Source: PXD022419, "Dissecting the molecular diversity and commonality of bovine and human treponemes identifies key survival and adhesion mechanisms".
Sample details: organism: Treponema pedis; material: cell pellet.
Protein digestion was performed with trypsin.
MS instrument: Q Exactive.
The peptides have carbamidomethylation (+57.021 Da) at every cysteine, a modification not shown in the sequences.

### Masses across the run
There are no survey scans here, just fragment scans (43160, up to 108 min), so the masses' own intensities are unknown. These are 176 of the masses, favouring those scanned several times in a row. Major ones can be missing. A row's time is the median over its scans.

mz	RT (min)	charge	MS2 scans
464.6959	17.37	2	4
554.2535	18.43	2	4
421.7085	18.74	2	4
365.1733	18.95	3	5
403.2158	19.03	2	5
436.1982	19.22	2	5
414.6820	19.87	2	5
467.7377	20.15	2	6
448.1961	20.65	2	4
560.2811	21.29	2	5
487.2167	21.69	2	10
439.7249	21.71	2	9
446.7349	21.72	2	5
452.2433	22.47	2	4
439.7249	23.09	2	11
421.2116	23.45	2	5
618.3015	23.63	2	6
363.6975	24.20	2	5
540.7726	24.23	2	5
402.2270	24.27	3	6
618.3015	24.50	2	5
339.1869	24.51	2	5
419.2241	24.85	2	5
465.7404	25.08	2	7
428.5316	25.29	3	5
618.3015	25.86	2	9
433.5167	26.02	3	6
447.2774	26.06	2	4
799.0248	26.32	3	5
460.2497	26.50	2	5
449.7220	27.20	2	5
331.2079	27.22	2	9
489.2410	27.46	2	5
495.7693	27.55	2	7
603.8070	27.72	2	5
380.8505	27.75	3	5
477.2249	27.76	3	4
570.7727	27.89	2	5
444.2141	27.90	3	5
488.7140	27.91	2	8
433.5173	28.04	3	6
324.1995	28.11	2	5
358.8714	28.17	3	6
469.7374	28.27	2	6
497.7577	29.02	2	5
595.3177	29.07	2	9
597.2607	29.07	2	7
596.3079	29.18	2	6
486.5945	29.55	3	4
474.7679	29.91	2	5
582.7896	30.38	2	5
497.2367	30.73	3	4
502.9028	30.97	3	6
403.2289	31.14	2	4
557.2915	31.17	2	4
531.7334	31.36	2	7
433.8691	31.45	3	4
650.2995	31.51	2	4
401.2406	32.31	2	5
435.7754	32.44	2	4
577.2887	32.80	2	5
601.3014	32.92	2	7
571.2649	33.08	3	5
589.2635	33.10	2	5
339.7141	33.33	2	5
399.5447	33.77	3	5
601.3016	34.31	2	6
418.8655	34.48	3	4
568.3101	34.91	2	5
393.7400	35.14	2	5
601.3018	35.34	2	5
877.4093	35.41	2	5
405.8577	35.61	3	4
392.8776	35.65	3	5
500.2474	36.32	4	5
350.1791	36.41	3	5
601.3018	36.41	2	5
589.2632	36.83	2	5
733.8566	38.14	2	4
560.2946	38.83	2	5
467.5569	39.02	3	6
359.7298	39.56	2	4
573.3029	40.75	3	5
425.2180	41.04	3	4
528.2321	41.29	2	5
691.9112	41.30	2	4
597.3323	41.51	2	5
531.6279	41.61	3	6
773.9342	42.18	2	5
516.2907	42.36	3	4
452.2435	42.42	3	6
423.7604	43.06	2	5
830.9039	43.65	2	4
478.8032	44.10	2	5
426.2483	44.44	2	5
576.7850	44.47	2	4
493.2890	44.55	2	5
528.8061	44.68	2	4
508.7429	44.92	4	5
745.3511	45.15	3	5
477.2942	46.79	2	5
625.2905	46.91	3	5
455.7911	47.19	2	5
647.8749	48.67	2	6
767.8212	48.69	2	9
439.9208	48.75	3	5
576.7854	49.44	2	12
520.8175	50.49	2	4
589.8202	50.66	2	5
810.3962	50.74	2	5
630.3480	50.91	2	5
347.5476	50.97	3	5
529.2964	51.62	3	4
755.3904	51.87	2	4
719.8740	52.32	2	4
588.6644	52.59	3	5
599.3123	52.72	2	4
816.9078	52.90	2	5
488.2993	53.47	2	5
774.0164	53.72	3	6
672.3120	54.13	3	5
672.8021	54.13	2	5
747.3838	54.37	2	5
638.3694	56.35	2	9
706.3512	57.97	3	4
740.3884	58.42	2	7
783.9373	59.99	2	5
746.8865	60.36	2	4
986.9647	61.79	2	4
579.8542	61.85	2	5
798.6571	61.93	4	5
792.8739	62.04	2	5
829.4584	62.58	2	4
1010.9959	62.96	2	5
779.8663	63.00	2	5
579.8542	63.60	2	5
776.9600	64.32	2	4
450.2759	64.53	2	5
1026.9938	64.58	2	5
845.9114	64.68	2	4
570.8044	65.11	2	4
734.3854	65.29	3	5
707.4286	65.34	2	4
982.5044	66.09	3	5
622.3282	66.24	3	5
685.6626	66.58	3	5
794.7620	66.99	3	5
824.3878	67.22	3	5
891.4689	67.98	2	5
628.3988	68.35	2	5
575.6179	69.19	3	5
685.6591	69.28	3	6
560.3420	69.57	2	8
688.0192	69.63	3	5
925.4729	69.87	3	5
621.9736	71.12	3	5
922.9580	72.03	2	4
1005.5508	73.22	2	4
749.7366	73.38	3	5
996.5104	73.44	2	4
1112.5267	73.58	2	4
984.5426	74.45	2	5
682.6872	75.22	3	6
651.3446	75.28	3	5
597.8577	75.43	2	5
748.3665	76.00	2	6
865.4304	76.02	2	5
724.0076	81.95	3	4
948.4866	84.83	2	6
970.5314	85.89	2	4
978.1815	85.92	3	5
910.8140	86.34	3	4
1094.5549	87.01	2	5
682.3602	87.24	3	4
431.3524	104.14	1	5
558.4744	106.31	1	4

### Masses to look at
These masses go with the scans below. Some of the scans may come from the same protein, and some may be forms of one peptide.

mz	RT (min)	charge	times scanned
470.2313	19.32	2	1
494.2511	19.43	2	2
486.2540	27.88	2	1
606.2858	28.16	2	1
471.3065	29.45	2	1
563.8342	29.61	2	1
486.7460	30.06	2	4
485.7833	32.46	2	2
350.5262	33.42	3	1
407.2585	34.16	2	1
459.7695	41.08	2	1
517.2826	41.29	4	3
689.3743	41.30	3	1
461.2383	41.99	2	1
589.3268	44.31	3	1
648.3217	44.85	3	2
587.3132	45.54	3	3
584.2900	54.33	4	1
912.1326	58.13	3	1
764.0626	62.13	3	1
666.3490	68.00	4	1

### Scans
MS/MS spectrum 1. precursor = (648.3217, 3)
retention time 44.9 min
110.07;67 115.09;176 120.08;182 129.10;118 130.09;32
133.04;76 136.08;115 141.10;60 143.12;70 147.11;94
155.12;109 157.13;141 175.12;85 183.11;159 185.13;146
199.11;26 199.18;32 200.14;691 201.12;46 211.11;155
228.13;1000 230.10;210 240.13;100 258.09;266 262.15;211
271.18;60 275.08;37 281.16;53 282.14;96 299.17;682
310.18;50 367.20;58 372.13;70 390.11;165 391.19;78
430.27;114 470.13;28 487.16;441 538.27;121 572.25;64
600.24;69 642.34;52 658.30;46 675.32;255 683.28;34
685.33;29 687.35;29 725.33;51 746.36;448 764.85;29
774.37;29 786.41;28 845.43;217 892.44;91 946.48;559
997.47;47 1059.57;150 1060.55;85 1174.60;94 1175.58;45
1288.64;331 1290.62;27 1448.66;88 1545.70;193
Best hit: NLAVPCNDITVAHFESR
Assignment confidence: confident, 99%
Other candidates: nothing close
Source protein: Large ribosomal subunit protein bL9 (rplI, S6A8J5, Treponema pedis)
Peak assignments:
228.13 b2
200.14 a2
299.17 b3
946.48 y8
746.36 y6
487.16 int(PCND)
1288.64 y11
258.09 int(PC)
675.32 y5
845.43 y7
262.15 y2
230.10 int(PC-28)
1545.70 y13
120.08 immonium F
390.11 int(CND)
183.11 int(TV-18)
211.11 b2-17
1059.57 y9
185.13 int(LA)
157.13 int(LA-28)
538.27 y4
282.14 b3-17
1174.60 y10
1448.66 y12
175.12 y1
391.19 y3
133.04 immonium C(cam)
372.13 int(PCN)
600.24 int(PCNDI)
110.07 immonium H
271.18 a3
281.16 b3-18
997.47 b9
201.12 int(TV)
658.30 y5-17
275.08 int(CN)
764.85 y13-17^2

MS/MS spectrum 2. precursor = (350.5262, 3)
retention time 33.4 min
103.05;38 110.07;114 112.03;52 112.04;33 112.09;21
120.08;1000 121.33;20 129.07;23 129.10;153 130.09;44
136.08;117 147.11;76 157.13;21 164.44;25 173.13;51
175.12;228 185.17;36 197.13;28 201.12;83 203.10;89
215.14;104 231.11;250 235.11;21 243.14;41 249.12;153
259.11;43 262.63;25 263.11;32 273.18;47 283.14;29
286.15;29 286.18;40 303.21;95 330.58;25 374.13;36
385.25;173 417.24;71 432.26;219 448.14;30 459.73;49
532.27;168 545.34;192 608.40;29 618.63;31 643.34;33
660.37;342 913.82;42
Best hit: LEFDIERK
Assignment confidence: confident, 99%
Other candidates: nothing close
Source protein: Large ribosomal subunit protein bL9 (rplI, S6A8J5, Treponema pedis)
Peak assignments:
120.08 immonium F
660.37 y5
432.26 y3
545.34 y4
129.10 y1-18
215.14 a2
303.21 y2
147.11 y1
459.73 y7-18^2
273.18 y4^2
130.09 y1-17
243.14 b2
286.18 y2-17
643.34 y5-17
286.15 int(ER)
112.09 immonium R-17

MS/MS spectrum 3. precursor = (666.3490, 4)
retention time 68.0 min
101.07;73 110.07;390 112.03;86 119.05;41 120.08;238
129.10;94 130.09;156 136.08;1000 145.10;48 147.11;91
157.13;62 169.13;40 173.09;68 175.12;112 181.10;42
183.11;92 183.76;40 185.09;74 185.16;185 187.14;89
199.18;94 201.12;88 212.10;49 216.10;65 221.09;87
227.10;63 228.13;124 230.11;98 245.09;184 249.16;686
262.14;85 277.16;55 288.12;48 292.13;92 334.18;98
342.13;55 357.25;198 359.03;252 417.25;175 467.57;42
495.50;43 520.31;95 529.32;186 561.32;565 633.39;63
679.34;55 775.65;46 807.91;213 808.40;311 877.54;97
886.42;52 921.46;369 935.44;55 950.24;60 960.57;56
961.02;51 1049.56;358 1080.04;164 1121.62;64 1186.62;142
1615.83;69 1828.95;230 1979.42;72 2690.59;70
Best hit: LYGAVTTQTIADELHKLEFDIER
Assignment confidence: confident, 99%
Other candidates: nothing close
Source protein: Large ribosomal subunit protein bL9 (rplI, S6A8J5, Treponema pedis)
Peak assignments:
136.08 immonium Y
249.16 a2
110.07 immonium H
921.46 y7
1049.56 y8
808.40 y6
120.08 immonium F
1828.95 y15
807.91 y13^2
417.25 y3
1080.04 y18^2
1186.62 y9
228.13 int(GAV)
175.12 y1
230.11 int(TQ)
334.18 b3
292.13 int(YGA)
183.11 int(VT-18)
201.12 int(VT)
221.09 int(YG)
101.07 immonium Q
679.34 y5
277.16 b2
212.10 int(TQ-18)

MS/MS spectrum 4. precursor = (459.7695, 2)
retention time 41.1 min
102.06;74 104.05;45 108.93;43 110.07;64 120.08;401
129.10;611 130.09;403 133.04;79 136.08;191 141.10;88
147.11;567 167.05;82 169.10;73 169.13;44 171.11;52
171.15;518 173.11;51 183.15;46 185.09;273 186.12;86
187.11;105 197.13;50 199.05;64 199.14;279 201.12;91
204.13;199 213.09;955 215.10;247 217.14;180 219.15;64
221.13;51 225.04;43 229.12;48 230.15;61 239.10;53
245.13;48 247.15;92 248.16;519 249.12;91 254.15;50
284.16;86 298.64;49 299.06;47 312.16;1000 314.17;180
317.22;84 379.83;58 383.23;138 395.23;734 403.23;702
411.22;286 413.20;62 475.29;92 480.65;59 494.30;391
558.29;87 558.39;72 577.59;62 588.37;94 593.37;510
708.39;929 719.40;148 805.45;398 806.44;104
Best hit: IPDVVFTK
Assignment confidence: confident, 99%
Other candidates: nothing close
Source protein: Uncharacterized protein TP-0789 domain-containing protein (TPE_1911, S5ZVP8, Treponema pedis)
Peak assignments:
312.16 int(PDV)
213.09 int(PD)
708.39 y6
395.23 y3
403.23 y7^2
129.10 y1-18
147.11 y1
248.16 y2
171.15 int(VV-28)
593.37 y5
130.09 y1-17
120.08 immonium F
805.45 y7
494.30 y4
411.22 int(PDVV)
199.14 int(VV)
185.09 int(PD-28)
215.10 int(DV)
314.17 int(DVV)
187.11 int(DV-28)
247.15 int(VF)
249.12 int(FT)
558.29 int(PDVVF)
219.15 int(VF-28)
230.15 y2-18
221.13 int(FT-28)
183.15 a2

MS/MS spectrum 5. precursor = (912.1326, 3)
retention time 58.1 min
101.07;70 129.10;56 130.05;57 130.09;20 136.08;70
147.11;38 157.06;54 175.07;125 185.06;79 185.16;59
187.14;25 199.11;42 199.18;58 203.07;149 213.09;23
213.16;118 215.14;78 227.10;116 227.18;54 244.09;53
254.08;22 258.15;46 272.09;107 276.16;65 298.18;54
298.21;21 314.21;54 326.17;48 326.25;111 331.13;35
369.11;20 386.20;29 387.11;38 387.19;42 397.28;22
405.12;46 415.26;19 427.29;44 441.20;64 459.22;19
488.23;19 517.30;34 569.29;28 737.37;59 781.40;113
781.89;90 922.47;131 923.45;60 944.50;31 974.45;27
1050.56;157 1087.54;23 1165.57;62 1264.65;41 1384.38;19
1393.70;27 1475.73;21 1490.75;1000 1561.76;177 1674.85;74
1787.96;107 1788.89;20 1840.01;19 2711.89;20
Best hit: DSSDQTTLVLLAPEVDKGQGYLQEK
Assignment confidence: confident, 99%
Other candidates: nothing close
Source protein: Uncharacterized protein TP-0789 domain-containing protein (TPE_1911, S5ZVP8, Treponema pedis)
Peak assignments:
1490.75 y13
1561.76 y14
1050.56 y9
203.07 b2
922.47 y8
175.07 a2
213.16 int(LV)
227.10 int(PE)
781.40 y14^2
326.25 int(LVL)
272.09 b3-18
1787.96 y16
185.06 b2-18
215.14 int(TL)
1674.85 y15
136.08 immonium Y
101.07 immonium Q
276.16 y2
441.20 int(PEVD)
1165.57 y10
737.37 y6
185.16 int(LV-28)
199.18 int(LL-28)
129.10 y1-18
227.18 int(LL)
314.21 int(TLV)
244.09 int(DQ)
326.17 int(PEV)
405.12 b4
258.15 y2-18
427.29 int(TLVL)
199.11 int(PE-28)
387.19 y3-17
1264.65 y11
147.11 y1
387.11 b4-18
331.13 int(SDQ)
517.30 y4
386.20 y3-18
569.29 int(PEVDK)
1393.70 y12
187.14 int(TL-28)
397.28 int(VLLA)
298.21 int(LLA)
130.09 y1-17
415.26 int(TTLV)

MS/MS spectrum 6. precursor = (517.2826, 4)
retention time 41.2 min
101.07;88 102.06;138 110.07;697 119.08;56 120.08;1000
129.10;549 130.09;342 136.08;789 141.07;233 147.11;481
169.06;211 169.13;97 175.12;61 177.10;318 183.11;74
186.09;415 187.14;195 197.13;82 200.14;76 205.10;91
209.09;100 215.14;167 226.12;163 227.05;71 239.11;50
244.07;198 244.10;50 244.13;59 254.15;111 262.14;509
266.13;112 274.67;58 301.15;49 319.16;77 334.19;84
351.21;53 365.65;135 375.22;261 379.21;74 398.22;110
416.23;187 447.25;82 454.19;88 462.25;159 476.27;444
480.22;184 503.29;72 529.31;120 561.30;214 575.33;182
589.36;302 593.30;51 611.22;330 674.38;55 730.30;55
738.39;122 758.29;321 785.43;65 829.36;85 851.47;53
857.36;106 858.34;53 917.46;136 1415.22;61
Best hit: ANLPVHQIYINEINKGDK
Assignment confidence: fairly confident, 90%
Other candidates: nothing close
Source protein: Uncharacterized protein TP-0789 domain-containing protein (TPE_1911, S5ZVP8, Treponema pedis)
Peak assignments:
136.08 immonium Y
110.07 immonium H
129.10 y1-18
262.14 y2
147.11 y1
186.09 b2
130.09 y1-17
561.30 y5
169.06 b2-17
575.33 b10^2
462.25 int(PVHQ)
102.06 immonium E
917.46 y8
101.07 immonium Q
334.19 int(PVH)
447.25 y4
319.16 y3
379.21 int(HQI)
785.43 y7-18
244.13 y2-18
674.38 y6
301.15 y3-18

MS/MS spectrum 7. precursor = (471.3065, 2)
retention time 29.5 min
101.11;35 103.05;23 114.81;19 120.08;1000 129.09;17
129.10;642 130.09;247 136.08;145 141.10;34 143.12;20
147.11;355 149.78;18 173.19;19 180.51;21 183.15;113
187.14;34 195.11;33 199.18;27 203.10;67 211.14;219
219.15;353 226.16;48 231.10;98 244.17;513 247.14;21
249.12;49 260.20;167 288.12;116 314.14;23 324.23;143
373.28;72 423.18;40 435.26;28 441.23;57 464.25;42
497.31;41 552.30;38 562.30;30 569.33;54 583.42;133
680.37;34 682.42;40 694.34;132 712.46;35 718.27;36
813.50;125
Best hit: KTEPLILK
Assignment confidence: confident, 99%
Other candidates: nothing close
Source protein: Uncharacterized protein TP-0789 domain-containing protein (TPE_1911, S5ZVP8, Treponema pedis)
Peak assignments:
129.10 y1-18
147.11 y1
130.09 y1-17
260.20 y2
324.23 int(PLI)
583.42 y5
813.50 y7
373.28 y3
441.23 int(TEPL)
569.33 b5
682.42 b6
552.30 b5-17
101.11 a1
712.46 y6

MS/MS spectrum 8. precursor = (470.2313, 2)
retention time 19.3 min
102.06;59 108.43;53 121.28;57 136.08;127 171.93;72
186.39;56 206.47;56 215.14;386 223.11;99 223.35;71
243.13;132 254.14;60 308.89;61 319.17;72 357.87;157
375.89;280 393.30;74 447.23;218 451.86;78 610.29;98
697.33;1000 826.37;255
Best hit: IESYGASGR
Assignment confidence: confident, 99%
Other candidates: nothing close
Source protein: Uncharacterized protein TP-0789 domain-containing protein (TPE_1911, S5ZVP8, Treponema pedis)
Peak assignments:
697.33 y7
215.14 a2
826.37 y8
447.23 y5
243.13 b2
136.08 immonium Y
610.29 y6
319.17 y3
102.06 immonium E

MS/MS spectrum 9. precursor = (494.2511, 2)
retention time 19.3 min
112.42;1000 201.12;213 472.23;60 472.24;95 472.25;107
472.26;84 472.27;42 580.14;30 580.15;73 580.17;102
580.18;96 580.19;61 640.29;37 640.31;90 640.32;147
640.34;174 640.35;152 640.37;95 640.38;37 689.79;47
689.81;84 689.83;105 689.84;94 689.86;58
Best hit: ISM(+15.99)PAGPNGK
Assignment confidence: fairly confident, 90%
Other candidates: nothing close
Source protein: Large ribosomal subunit protein bL9 (rplI, S6A8J5, Treponema pedis)
Peak assignments:
201.12 b2
640.34 y7
472.25 y5

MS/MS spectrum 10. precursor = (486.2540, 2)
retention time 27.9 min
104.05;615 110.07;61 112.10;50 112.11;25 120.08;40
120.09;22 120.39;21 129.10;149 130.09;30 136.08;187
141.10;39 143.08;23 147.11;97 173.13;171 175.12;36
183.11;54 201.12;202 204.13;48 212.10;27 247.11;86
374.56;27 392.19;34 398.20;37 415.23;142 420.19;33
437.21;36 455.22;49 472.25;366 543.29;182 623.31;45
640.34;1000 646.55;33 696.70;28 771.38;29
Against scan 9, the neutral mass is about 15.99 Da lighter. Shared peaks include scan 9's b2, y5 and y7.
Best hit: ISMPAGPNGK
Assignment confidence: confident, 99%
Other candidates: nothing close
Source protein: Large ribosomal subunit protein bL9 (rplI, S6A8J5, Treponema pedis)
Peak assignments:
640.34 y7
104.05 immonium M
472.25 y5
201.12 b2
543.29 y6
173.13 a2
129.10 y1-18
415.23 y4
147.11 y1
183.11 b2-18
455.22 y5-17
204.13 y2
623.31 y7-17
398.20 y4-17
437.21 int(PAGPN)
130.09 y1-17
771.38 y8
212.10 int(PN)

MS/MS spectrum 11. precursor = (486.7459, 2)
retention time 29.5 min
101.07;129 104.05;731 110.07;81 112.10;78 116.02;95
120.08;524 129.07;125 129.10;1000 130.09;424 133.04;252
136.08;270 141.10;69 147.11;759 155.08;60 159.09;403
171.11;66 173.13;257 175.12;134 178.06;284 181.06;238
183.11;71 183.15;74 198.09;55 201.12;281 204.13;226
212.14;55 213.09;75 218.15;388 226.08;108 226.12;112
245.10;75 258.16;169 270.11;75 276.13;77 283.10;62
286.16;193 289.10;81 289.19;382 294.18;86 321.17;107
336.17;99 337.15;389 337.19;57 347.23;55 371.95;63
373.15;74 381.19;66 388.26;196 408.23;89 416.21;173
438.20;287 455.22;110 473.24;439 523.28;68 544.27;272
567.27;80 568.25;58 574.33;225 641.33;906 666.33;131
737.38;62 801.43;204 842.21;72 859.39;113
Against scan 10, this peptide measures about 0.98 Da heavier. Recurring here: that scan's b2, y1 and y2. Shifted by that mass: scan 10's y4 to 416.21, y5 to 473.24, y6 to 544.27, y7 to 641.33.
Best hit: ISMPAGPN(+0.98)GK
Assignment confidence: fairly confident, 95%
Other candidates: nothing close
Source protein: Large ribosomal subunit protein bL9 (rplI, S6A8J5, Treponema pedis)
Peak assignments:
129.10 y1-18
641.33 y7
147.11 y1
104.05 immonium M
473.24 y5
130.09 y1-17
438.20 int(PAGPN(+0.98))
201.12 b2
544.27 y6
173.13 a2
204.13 y2
416.21 y4
859.39 y9
226.12 int(PAG)
321.17 y7^2
270.11 int(GPN(+0.98))
183.11 b2-18

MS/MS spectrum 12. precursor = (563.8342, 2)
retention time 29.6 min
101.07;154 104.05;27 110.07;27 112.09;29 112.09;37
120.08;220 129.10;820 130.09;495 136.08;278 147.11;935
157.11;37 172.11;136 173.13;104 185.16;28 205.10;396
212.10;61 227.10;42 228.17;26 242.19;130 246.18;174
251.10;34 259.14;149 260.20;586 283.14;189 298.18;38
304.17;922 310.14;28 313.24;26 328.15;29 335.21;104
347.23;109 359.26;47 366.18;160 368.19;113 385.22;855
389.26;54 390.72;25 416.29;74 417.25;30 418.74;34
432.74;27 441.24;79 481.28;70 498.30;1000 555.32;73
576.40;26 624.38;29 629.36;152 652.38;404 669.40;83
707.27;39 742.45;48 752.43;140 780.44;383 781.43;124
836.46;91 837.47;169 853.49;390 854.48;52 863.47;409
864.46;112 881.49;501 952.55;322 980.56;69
Best hit: RIDIPGQTVK
Assignment confidence: confident, 99%
Other candidates: nothing close
Source protein: Large ribosomal subunit protein bL9 (rplI, S6A8J5, Treponema pedis)
Peak assignments:
498.30 b4
147.11 y1
385.22 b3
129.10 y1-18
881.49 b8
130.09 y1-17
863.47 b8-18
652.38 b6
853.49 a8
780.44 b7
952.55 y9-18
283.14 int(PGQ)
246.18 y2
101.07 immonium Q
629.36 y6
368.19 b3-17
864.46 b8-17
347.23 y3
441.24 b8^2
555.32 parent-17^2
481.28 b4-17
980.56 b9
742.45 y7
298.18 b5^2
624.38 a6
112.09 immonium R-17
432.74 b8-17^2
228.17 y2-18
390.72 b7^2

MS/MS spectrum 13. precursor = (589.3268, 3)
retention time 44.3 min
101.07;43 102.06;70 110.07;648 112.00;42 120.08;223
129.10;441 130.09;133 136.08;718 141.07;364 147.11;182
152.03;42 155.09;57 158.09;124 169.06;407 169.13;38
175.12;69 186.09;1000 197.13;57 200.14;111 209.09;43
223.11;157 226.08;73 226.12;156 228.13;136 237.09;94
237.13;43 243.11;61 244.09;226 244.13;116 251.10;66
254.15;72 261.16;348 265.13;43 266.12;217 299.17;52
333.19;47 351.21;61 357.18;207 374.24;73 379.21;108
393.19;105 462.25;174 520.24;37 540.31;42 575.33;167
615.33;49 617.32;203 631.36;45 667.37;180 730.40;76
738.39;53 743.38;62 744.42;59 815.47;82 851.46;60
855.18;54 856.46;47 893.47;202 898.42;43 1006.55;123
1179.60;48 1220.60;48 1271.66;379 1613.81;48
Against scan 6, the neutral mass is about 300.14 Da lighter. Recurring here: scan 6's b2, b10^2 and y1. Shifted by that mass: that scan's y5 to 261.16 (y2 here), y6 to 374.24 (y3 here), y8 to 617.32 (y5 here).
Best hit: ANLPVHQIYINEINK
Assignment confidence: confident, 99%
Other candidates: nothing close
Source protein: Uncharacterized protein TP-0789 domain-containing protein (TPE_1911, S5ZVP8, Treponema pedis)
Peak assignments:
186.09 b2
136.08 immonium Y
110.07 immonium H
129.10 y1-18
169.06 b2-17
1271.66 y10
261.16 y2
244.09 int(NE)
266.12 int(HQ)
357.18 int(INE)
617.32 y5
893.47 y7
147.11 y1
462.25 int(PVHQ)
575.33 b10^2
228.13 int(NL)
130.09 y1-17
158.09 a2
1006.55 y8
244.13 y2-17
200.14 int(NL-28)
379.21 int(HQI)
730.40 y6
374.24 y3
226.08 int(NE-18)
102.06 immonium E
743.38 b7-17
744.42 b13-18^2
197.13 int(PV)
738.39 int(PVHQIY)
299.17 b3
615.33 b6-17
856.46 b8-17
237.13 int(VH)
101.07 immonium Q
169.13 int(PV-28)
520.24 int(YINE)

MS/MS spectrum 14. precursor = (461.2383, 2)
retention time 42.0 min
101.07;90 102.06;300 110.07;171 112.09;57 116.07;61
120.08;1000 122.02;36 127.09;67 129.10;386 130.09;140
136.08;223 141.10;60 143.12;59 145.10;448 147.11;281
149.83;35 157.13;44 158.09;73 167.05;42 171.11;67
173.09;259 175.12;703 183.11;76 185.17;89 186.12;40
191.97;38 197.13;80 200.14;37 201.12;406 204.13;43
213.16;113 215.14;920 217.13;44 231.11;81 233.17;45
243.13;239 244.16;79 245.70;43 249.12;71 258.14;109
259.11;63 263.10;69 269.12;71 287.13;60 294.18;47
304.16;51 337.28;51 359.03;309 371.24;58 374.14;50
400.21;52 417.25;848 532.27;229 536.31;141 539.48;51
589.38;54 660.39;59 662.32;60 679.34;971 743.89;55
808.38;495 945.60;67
Relative to scan 2, the neutral mass is about 128.09 Da lighter. Recurring here: scan 2's b2. Shifted by that mass: that scan's y2 to 175.12 (y1 here), y3 to 304.16 (y2 here), y4 to 417.25 (y3 here), y5 to 532.27 (y4 here).
Best hit: LEFDIER
Assignment confidence: confident, 99%
Other candidates: nothing close
Source protein: Large ribosomal subunit protein bL9 (rplI, S6A8J5, Treponema pedis)
Peak assignments:
120.08 immonium F
679.34 y5
215.14 a2
417.25 y3
175.12 y1
808.38 y6
102.06 immonium E
243.13 b2
532.27 y4
158.09 y1-17
263.10 int(FD)
287.13 y2-17
112.09 immonium R-17
400.21 y3-17
304.16 y2

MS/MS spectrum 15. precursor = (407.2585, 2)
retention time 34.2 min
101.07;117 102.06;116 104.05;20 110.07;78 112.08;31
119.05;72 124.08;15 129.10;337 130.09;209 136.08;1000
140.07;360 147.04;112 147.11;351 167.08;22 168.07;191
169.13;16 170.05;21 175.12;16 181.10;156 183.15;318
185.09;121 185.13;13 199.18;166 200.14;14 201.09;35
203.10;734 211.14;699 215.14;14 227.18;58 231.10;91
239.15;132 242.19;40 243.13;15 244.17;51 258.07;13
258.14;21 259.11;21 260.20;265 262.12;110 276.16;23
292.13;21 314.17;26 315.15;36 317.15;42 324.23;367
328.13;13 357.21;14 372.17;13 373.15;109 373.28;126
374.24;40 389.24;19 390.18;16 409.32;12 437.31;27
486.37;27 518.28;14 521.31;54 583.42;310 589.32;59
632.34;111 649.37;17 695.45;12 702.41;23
Compared with scan 7, the neutral mass is about 128.10 Da lighter. Recurring here: scan 7's y1, y2, y3 and y5.
Best hit: TEPLILK
Assignment confidence: confident, 98%
Other candidates: nothing close
Source protein: Uncharacterized protein TP-0789 domain-containing protein (TPE_1911, S5ZVP8, Treponema pedis)
Peak assignments:
203.10 a2
324.23 int(PLI)
147.11 y1
129.10 y1-18
583.42 y5
260.20 y2
130.09 y1-17
373.28 y3
102.06 immonium E
231.10 b2
242.19 y2-18
486.37 y4
437.31 int(PLIL)
695.45 y6-17

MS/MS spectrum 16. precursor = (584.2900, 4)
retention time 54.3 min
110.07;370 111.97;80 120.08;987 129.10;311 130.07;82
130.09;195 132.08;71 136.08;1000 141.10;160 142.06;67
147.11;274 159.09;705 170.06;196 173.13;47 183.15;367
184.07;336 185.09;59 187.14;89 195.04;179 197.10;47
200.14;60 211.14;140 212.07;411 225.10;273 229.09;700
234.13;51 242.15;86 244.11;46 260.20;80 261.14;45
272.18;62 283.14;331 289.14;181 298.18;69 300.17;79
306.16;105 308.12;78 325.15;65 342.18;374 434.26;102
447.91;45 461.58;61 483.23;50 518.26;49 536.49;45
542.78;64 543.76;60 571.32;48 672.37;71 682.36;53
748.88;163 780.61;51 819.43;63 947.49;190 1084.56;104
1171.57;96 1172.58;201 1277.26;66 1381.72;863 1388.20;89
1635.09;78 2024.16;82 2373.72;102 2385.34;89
Best hit: NNLWFYDPISHQFTHSSIK
Assignment confidence: confident, 99%
Other candidates: nothing close
Source protein: Uncharacterized protein TP-0789 domain-containing protein (TPE_1911, S5ZVP8, Treponema pedis)
Peak assignments:
136.08 immonium Y
120.08 immonium F
1381.72 y12
159.09 immonium W
229.09 b2
212.07 b2-17
342.18 b3
110.07 immonium H
183.15 int(PI-28)
129.10 y1-18
147.11 y1
225.10 int(SH)
130.09 y1-17
947.49 y8
748.88 y13^2
211.14 int(PI)
1084.56 y9
434.26 y4
1171.57 y10
260.20 y2
300.17 int(LW)
672.37 y6
298.18 int(PIS)
325.15 b3-17
542.78 y9^2
819.43 y7
272.18 int(LW-28)
682.36 y12-18^2
571.32 y5
197.10 int(SH-28)

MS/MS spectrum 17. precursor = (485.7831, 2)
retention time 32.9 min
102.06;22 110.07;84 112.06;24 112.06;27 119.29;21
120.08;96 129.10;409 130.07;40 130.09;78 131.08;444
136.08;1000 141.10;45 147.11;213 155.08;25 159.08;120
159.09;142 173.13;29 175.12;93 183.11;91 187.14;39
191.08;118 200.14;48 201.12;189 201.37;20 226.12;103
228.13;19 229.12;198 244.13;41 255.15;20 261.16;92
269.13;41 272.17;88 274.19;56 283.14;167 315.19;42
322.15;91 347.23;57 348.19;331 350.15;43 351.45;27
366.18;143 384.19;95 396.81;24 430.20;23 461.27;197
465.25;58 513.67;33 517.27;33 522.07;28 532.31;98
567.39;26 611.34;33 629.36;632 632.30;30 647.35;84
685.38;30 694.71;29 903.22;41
Against scan 12, the neutral mass is about 156.10 Da lighter. The peaks in common include scan 12's y1, y3 and y6. Shifted by that mass: that scan's b3 to 229.12 (b2 here).
Best hit: IDIPGQTVK
Assignment confidence: confident, 98%
Other candidates: nothing close
Source protein: Large ribosomal subunit protein bL9 (rplI, S6A8J5, Treponema pedis)
Peak assignments:
629.36 y6
129.10 y1-18
147.11 y1
229.12 b2
201.12 a2
283.14 int(PGQ)
532.31 y5
384.19 int(PGQT)
130.09 y1-17
347.23 y3
315.19 y6^2

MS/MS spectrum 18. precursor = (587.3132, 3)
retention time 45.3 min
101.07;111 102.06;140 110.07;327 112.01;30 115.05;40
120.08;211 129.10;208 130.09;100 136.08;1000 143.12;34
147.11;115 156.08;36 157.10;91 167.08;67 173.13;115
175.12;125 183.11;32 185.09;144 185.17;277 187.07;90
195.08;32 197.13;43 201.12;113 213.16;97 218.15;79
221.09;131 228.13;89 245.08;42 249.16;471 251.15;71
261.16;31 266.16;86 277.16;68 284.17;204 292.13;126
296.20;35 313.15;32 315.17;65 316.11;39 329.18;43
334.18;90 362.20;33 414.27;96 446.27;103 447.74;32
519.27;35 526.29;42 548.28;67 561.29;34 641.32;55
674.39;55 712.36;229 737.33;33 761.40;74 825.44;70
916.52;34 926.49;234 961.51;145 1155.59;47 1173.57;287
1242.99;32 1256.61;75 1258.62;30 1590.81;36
Against scan 3, this peptide measures about 902.45 Da lighter. The peaks in common include scan 3's b2 and b3. Shifted by that mass: scan 3's y8 to 147.11 (y1 here), y9 to 284.17 (y2 here), y15 to 926.49 (y8 here).
Best hit: LYGAVTTQTIADELHK
Assignment confidence: confident, 99%
Other candidates: nothing close
Source protein: Large ribosomal subunit protein bL9 (rplI, S6A8J5, Treponema pedis)
Peak assignments:
136.08 immonium Y
249.16 a2
110.07 immonium H
926.49 y8
712.36 y6
129.10 y1-18
284.17 y2
102.06 immonium E
221.09 int(YG)
292.13 int(YGA)
173.13 int(VT-28)
147.11 y1
201.12 int(VT)
101.07 immonium Q
130.09 y1-17
187.07 int(AD)
334.18 b3
228.13 int(GAV)
266.16 y2-18
251.15 int(LH)
825.44 y7
277.16 b2
641.32 y5
1155.59 y10
329.18 int(GAVT)
526.29 y4
245.08 int(DE)
316.11 int(ADE)
519.27 y9-17^2
183.11 int(VT-18)

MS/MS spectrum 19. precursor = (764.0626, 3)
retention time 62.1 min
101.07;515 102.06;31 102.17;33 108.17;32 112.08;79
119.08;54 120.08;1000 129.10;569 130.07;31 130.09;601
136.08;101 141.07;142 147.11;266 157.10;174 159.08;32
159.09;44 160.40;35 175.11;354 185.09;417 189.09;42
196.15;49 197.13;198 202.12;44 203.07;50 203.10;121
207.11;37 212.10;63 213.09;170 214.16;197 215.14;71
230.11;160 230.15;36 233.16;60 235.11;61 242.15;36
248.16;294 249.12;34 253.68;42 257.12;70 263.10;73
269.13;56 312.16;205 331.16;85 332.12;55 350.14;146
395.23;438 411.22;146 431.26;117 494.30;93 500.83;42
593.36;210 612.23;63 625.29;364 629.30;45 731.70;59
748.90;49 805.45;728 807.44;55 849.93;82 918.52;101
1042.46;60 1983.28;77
Best hit: TTQIFSDFDTSKIPDVVFTK isolated at M+1
Assignment confidence: confident, 99%
Other candidates: nothing close
Source protein: Uncharacterized protein TP-0789 domain-containing protein (TPE_1911, S5ZVP8, Treponema pedis)
Peak assignments:
120.08 immonium F
805.45 y7
130.09 y1-17
129.10 y1-18
395.23 y3
185.09 b2-18
175.11 a2
248.16 y2
147.11 y1
593.36 y5
312.16 int(PDV)
214.16 int(QI-28)
213.09 int(PD)
230.11 int(TQ)
411.22 int(PDVV)
350.14 int(FSD)
203.10 b2
918.52 y8
494.30 y4
331.16 b3
849.93 y15^2
263.10 int(DF)
212.10 int(TQ-18)
235.11 int(FS)
332.12 int(FSD-18)
203.07 int(SD)
748.90 y13^2
202.12 int(TQ-28)
189.09 int(TS)
207.11 int(FS-28)
242.15 int(QI)
230.15 y2-18
249.12 int(FT)

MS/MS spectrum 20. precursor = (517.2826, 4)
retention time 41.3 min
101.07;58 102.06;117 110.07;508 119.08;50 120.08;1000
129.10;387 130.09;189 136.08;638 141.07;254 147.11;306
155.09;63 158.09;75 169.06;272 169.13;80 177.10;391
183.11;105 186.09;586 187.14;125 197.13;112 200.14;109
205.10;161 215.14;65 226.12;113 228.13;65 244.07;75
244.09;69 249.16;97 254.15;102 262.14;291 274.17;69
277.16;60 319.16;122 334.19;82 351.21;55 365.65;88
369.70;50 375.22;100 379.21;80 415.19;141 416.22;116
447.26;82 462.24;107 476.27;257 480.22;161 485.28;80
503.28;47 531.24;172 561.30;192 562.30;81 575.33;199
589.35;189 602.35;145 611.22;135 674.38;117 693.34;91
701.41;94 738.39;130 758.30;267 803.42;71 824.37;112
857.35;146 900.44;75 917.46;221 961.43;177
The same precursor as scan 6 and at about the same time. Recurring here: that scan's b10^2, y1, y2, y3, y4, y5, y6 and y8.
Best hit: ANLPVHQIYINEINKGDK
Assignment confidence: confident, 99%
Other candidates: nothing close
Source protein: Uncharacterized protein TP-0789 domain-containing protein (TPE_1911, S5ZVP8, Treponema pedis)
Peak assignments:
136.08 immonium Y
186.09 b2
110.07 immonium H
129.10 y1-18
147.11 y1
262.14 y2
169.06 b2-17
917.46 y8
575.33 b10^2
561.30 y5
130.09 y1-17
319.16 y3
674.38 y6
102.06 immonium E
462.24 int(PVHQ)
334.19 int(PVH)
447.26 y4
379.21 int(HQI)
158.09 a2
900.44 y8-17
803.42 y7
101.07 immonium Q

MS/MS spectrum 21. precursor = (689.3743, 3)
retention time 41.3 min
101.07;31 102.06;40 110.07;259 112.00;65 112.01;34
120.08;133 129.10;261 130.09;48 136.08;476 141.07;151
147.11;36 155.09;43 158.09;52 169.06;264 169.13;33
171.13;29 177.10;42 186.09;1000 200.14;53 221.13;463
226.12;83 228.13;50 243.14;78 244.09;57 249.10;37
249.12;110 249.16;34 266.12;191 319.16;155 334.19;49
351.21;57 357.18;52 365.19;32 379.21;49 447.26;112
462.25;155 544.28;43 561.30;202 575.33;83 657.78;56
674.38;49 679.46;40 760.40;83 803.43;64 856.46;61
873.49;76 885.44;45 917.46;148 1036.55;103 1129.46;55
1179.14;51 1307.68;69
The same neutral mass as scan 6, in a different charge state and at about the same time. Shared peaks include that scan's b2, b10^2, y1, y3, y4, y5, y6 and y8.
Best hit: ANLPVHQIYINEINKGDK
Assignment confidence: confident, 99%
Other candidates: nothing close
Source protein: Uncharacterized protein TP-0789 domain-containing protein (TPE_1911, S5ZVP8, Treponema pedis)
Peak assignments:
186.09 b2
136.08 immonium Y
169.06 b2-17
129.10 y1-18
110.07 immonium H
561.30 y5
266.12 int(HQ)
319.16 y3
462.25 int(PVHQ)
917.46 y8
447.26 y4
1036.55 b9
575.33 b10^2
760.40 b7
243.14 int(NK)
873.49 b8
803.43 y7
856.46 b8-17
244.09 int(NE)
200.14 int(NL-28)
158.09 a2
357.18 int(INE)
228.13 int(NL)
334.19 int(PVH)
379.21 int(HQI)
674.38 y6
130.09 y1-17
544.28 y5-17
102.06 immonium E
147.11 y1
365.19 int(VHQ)
101.07 immonium Q

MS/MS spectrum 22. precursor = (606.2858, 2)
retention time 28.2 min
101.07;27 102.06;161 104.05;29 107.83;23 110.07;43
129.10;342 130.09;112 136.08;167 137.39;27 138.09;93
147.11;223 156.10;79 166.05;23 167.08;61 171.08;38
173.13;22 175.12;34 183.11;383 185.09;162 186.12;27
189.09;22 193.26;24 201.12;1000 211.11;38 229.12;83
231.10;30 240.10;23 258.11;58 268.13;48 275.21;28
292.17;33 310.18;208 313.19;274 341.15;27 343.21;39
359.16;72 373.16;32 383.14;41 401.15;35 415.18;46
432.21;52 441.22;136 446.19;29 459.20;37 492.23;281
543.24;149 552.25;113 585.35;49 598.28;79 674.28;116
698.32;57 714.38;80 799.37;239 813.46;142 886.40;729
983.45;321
Best hit: EVPSTEQMYK
Assignment confidence: confident, 99%
Other candidates: nothing close
Source protein: Uncharacterized protein TP-0789 domain-containing protein (TPE_1911, S5ZVP8, Treponema pedis)
Peak assignments:
201.12 a2
886.40 y7
129.10 y1-18
983.45 y8
492.23 y8^2
799.37 y6
147.11 y1
310.18 y2
136.08 immonium Y
185.09 int(PS)
102.06 a1
543.24 int(PSTEQ)
441.22 y3
674.28 int(PSTEQM)
552.25 y4-17
130.09 y1-17
229.12 b2
359.16 int(TEQ)
167.08 int(PS-18)
258.11 int(EQ)
698.32 y5
415.18 int(PSTE)
211.11 b2-18
171.08 int(ST-18)
231.10 int(TE)
446.19 int(STEQ)
104.05 immonium M
341.15 y5-17^2
101.07 immonium Q
240.10 int(EQ-18)
189.09 int(ST)

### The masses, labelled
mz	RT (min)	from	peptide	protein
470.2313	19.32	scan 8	IESYGASGR	Uncharacterized protein TP-0789 domain-containing protein (S5ZVP8)
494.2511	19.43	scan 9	ISM(+15.99)PAGPNGK	rplI
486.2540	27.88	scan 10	ISMPAGPNGK	rplI
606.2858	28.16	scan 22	EVPSTEQMYK	Uncharacterized protein TP-0789 domain-containing protein (S5ZVP8)
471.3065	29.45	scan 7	KTEPLILK	Uncharacterized protein TP-0789 domain-containing protein (S5ZVP8)
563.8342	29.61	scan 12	RIDIPGQTVK	rplI
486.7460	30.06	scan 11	ISMPAGPN(+0.98)GK	rplI
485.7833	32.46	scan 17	IDIPGQTVK	rplI
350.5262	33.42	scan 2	LEFDIERK	rplI
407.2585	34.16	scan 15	TEPLILK	Uncharacterized protein TP-0789 domain-containing protein (S5ZVP8)
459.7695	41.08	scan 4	IPDVVFTK	Uncharacterized protein TP-0789 domain-containing protein (S5ZVP8)
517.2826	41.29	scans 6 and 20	ANLPVHQIYINEINKGDK	Uncharacterized protein TP-0789 domain-containing protein (S5ZVP8)
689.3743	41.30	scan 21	ANLPVHQIYINEINKGDK	Uncharacterized protein TP-0789 domain-containing protein (S5ZVP8)
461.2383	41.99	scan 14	LEFDIER	rplI
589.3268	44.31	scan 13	ANLPVHQIYINEINK	Uncharacterized protein TP-0789 domain-containing protein (S5ZVP8)
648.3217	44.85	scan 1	NLAVPCNDITVAHFESR	rplI
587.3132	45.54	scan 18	LYGAVTTQTIADELHK	rplI
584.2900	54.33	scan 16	NNLWFYDPISHQFTHSSIK	Uncharacterized protein TP-0789 domain-containing protein (S5ZVP8)
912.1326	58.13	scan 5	DSSDQTTLVLLAPEVDKGQGYLQEK	Uncharacterized protein TP-0789 domain-containing protein (S5ZVP8)
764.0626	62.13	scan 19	TTQIFSDFDTSKIPDVVFTK isolated at M+1	Uncharacterized protein TP-0789 domain-containing protein (S5ZVP8)
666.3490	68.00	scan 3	LYGAVTTQTIADELHKLEFDIER	rplI

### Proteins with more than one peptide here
- Scans 1, 2, 3, 9, 10, 11, 12, 14, 17 and 18: 8 peptides of Large ribosomal subunit protein bL9 (rplI, S6A8J5, Treponema pedis). These scans cover residues 34-50 and 79-122 of its 195 residues.
- Scans 4, 5, 6, 7, 8, 13, 15, 16, 19, 20, 21 and 22: 10 peptides of Uncharacterized protein TP-0789 domain-containing protein (TPE_1911, S5ZVP8, Treponema pedis). These scans cover residues 22-31, 72-115, 176-192 and 208-245 of its 252 residues.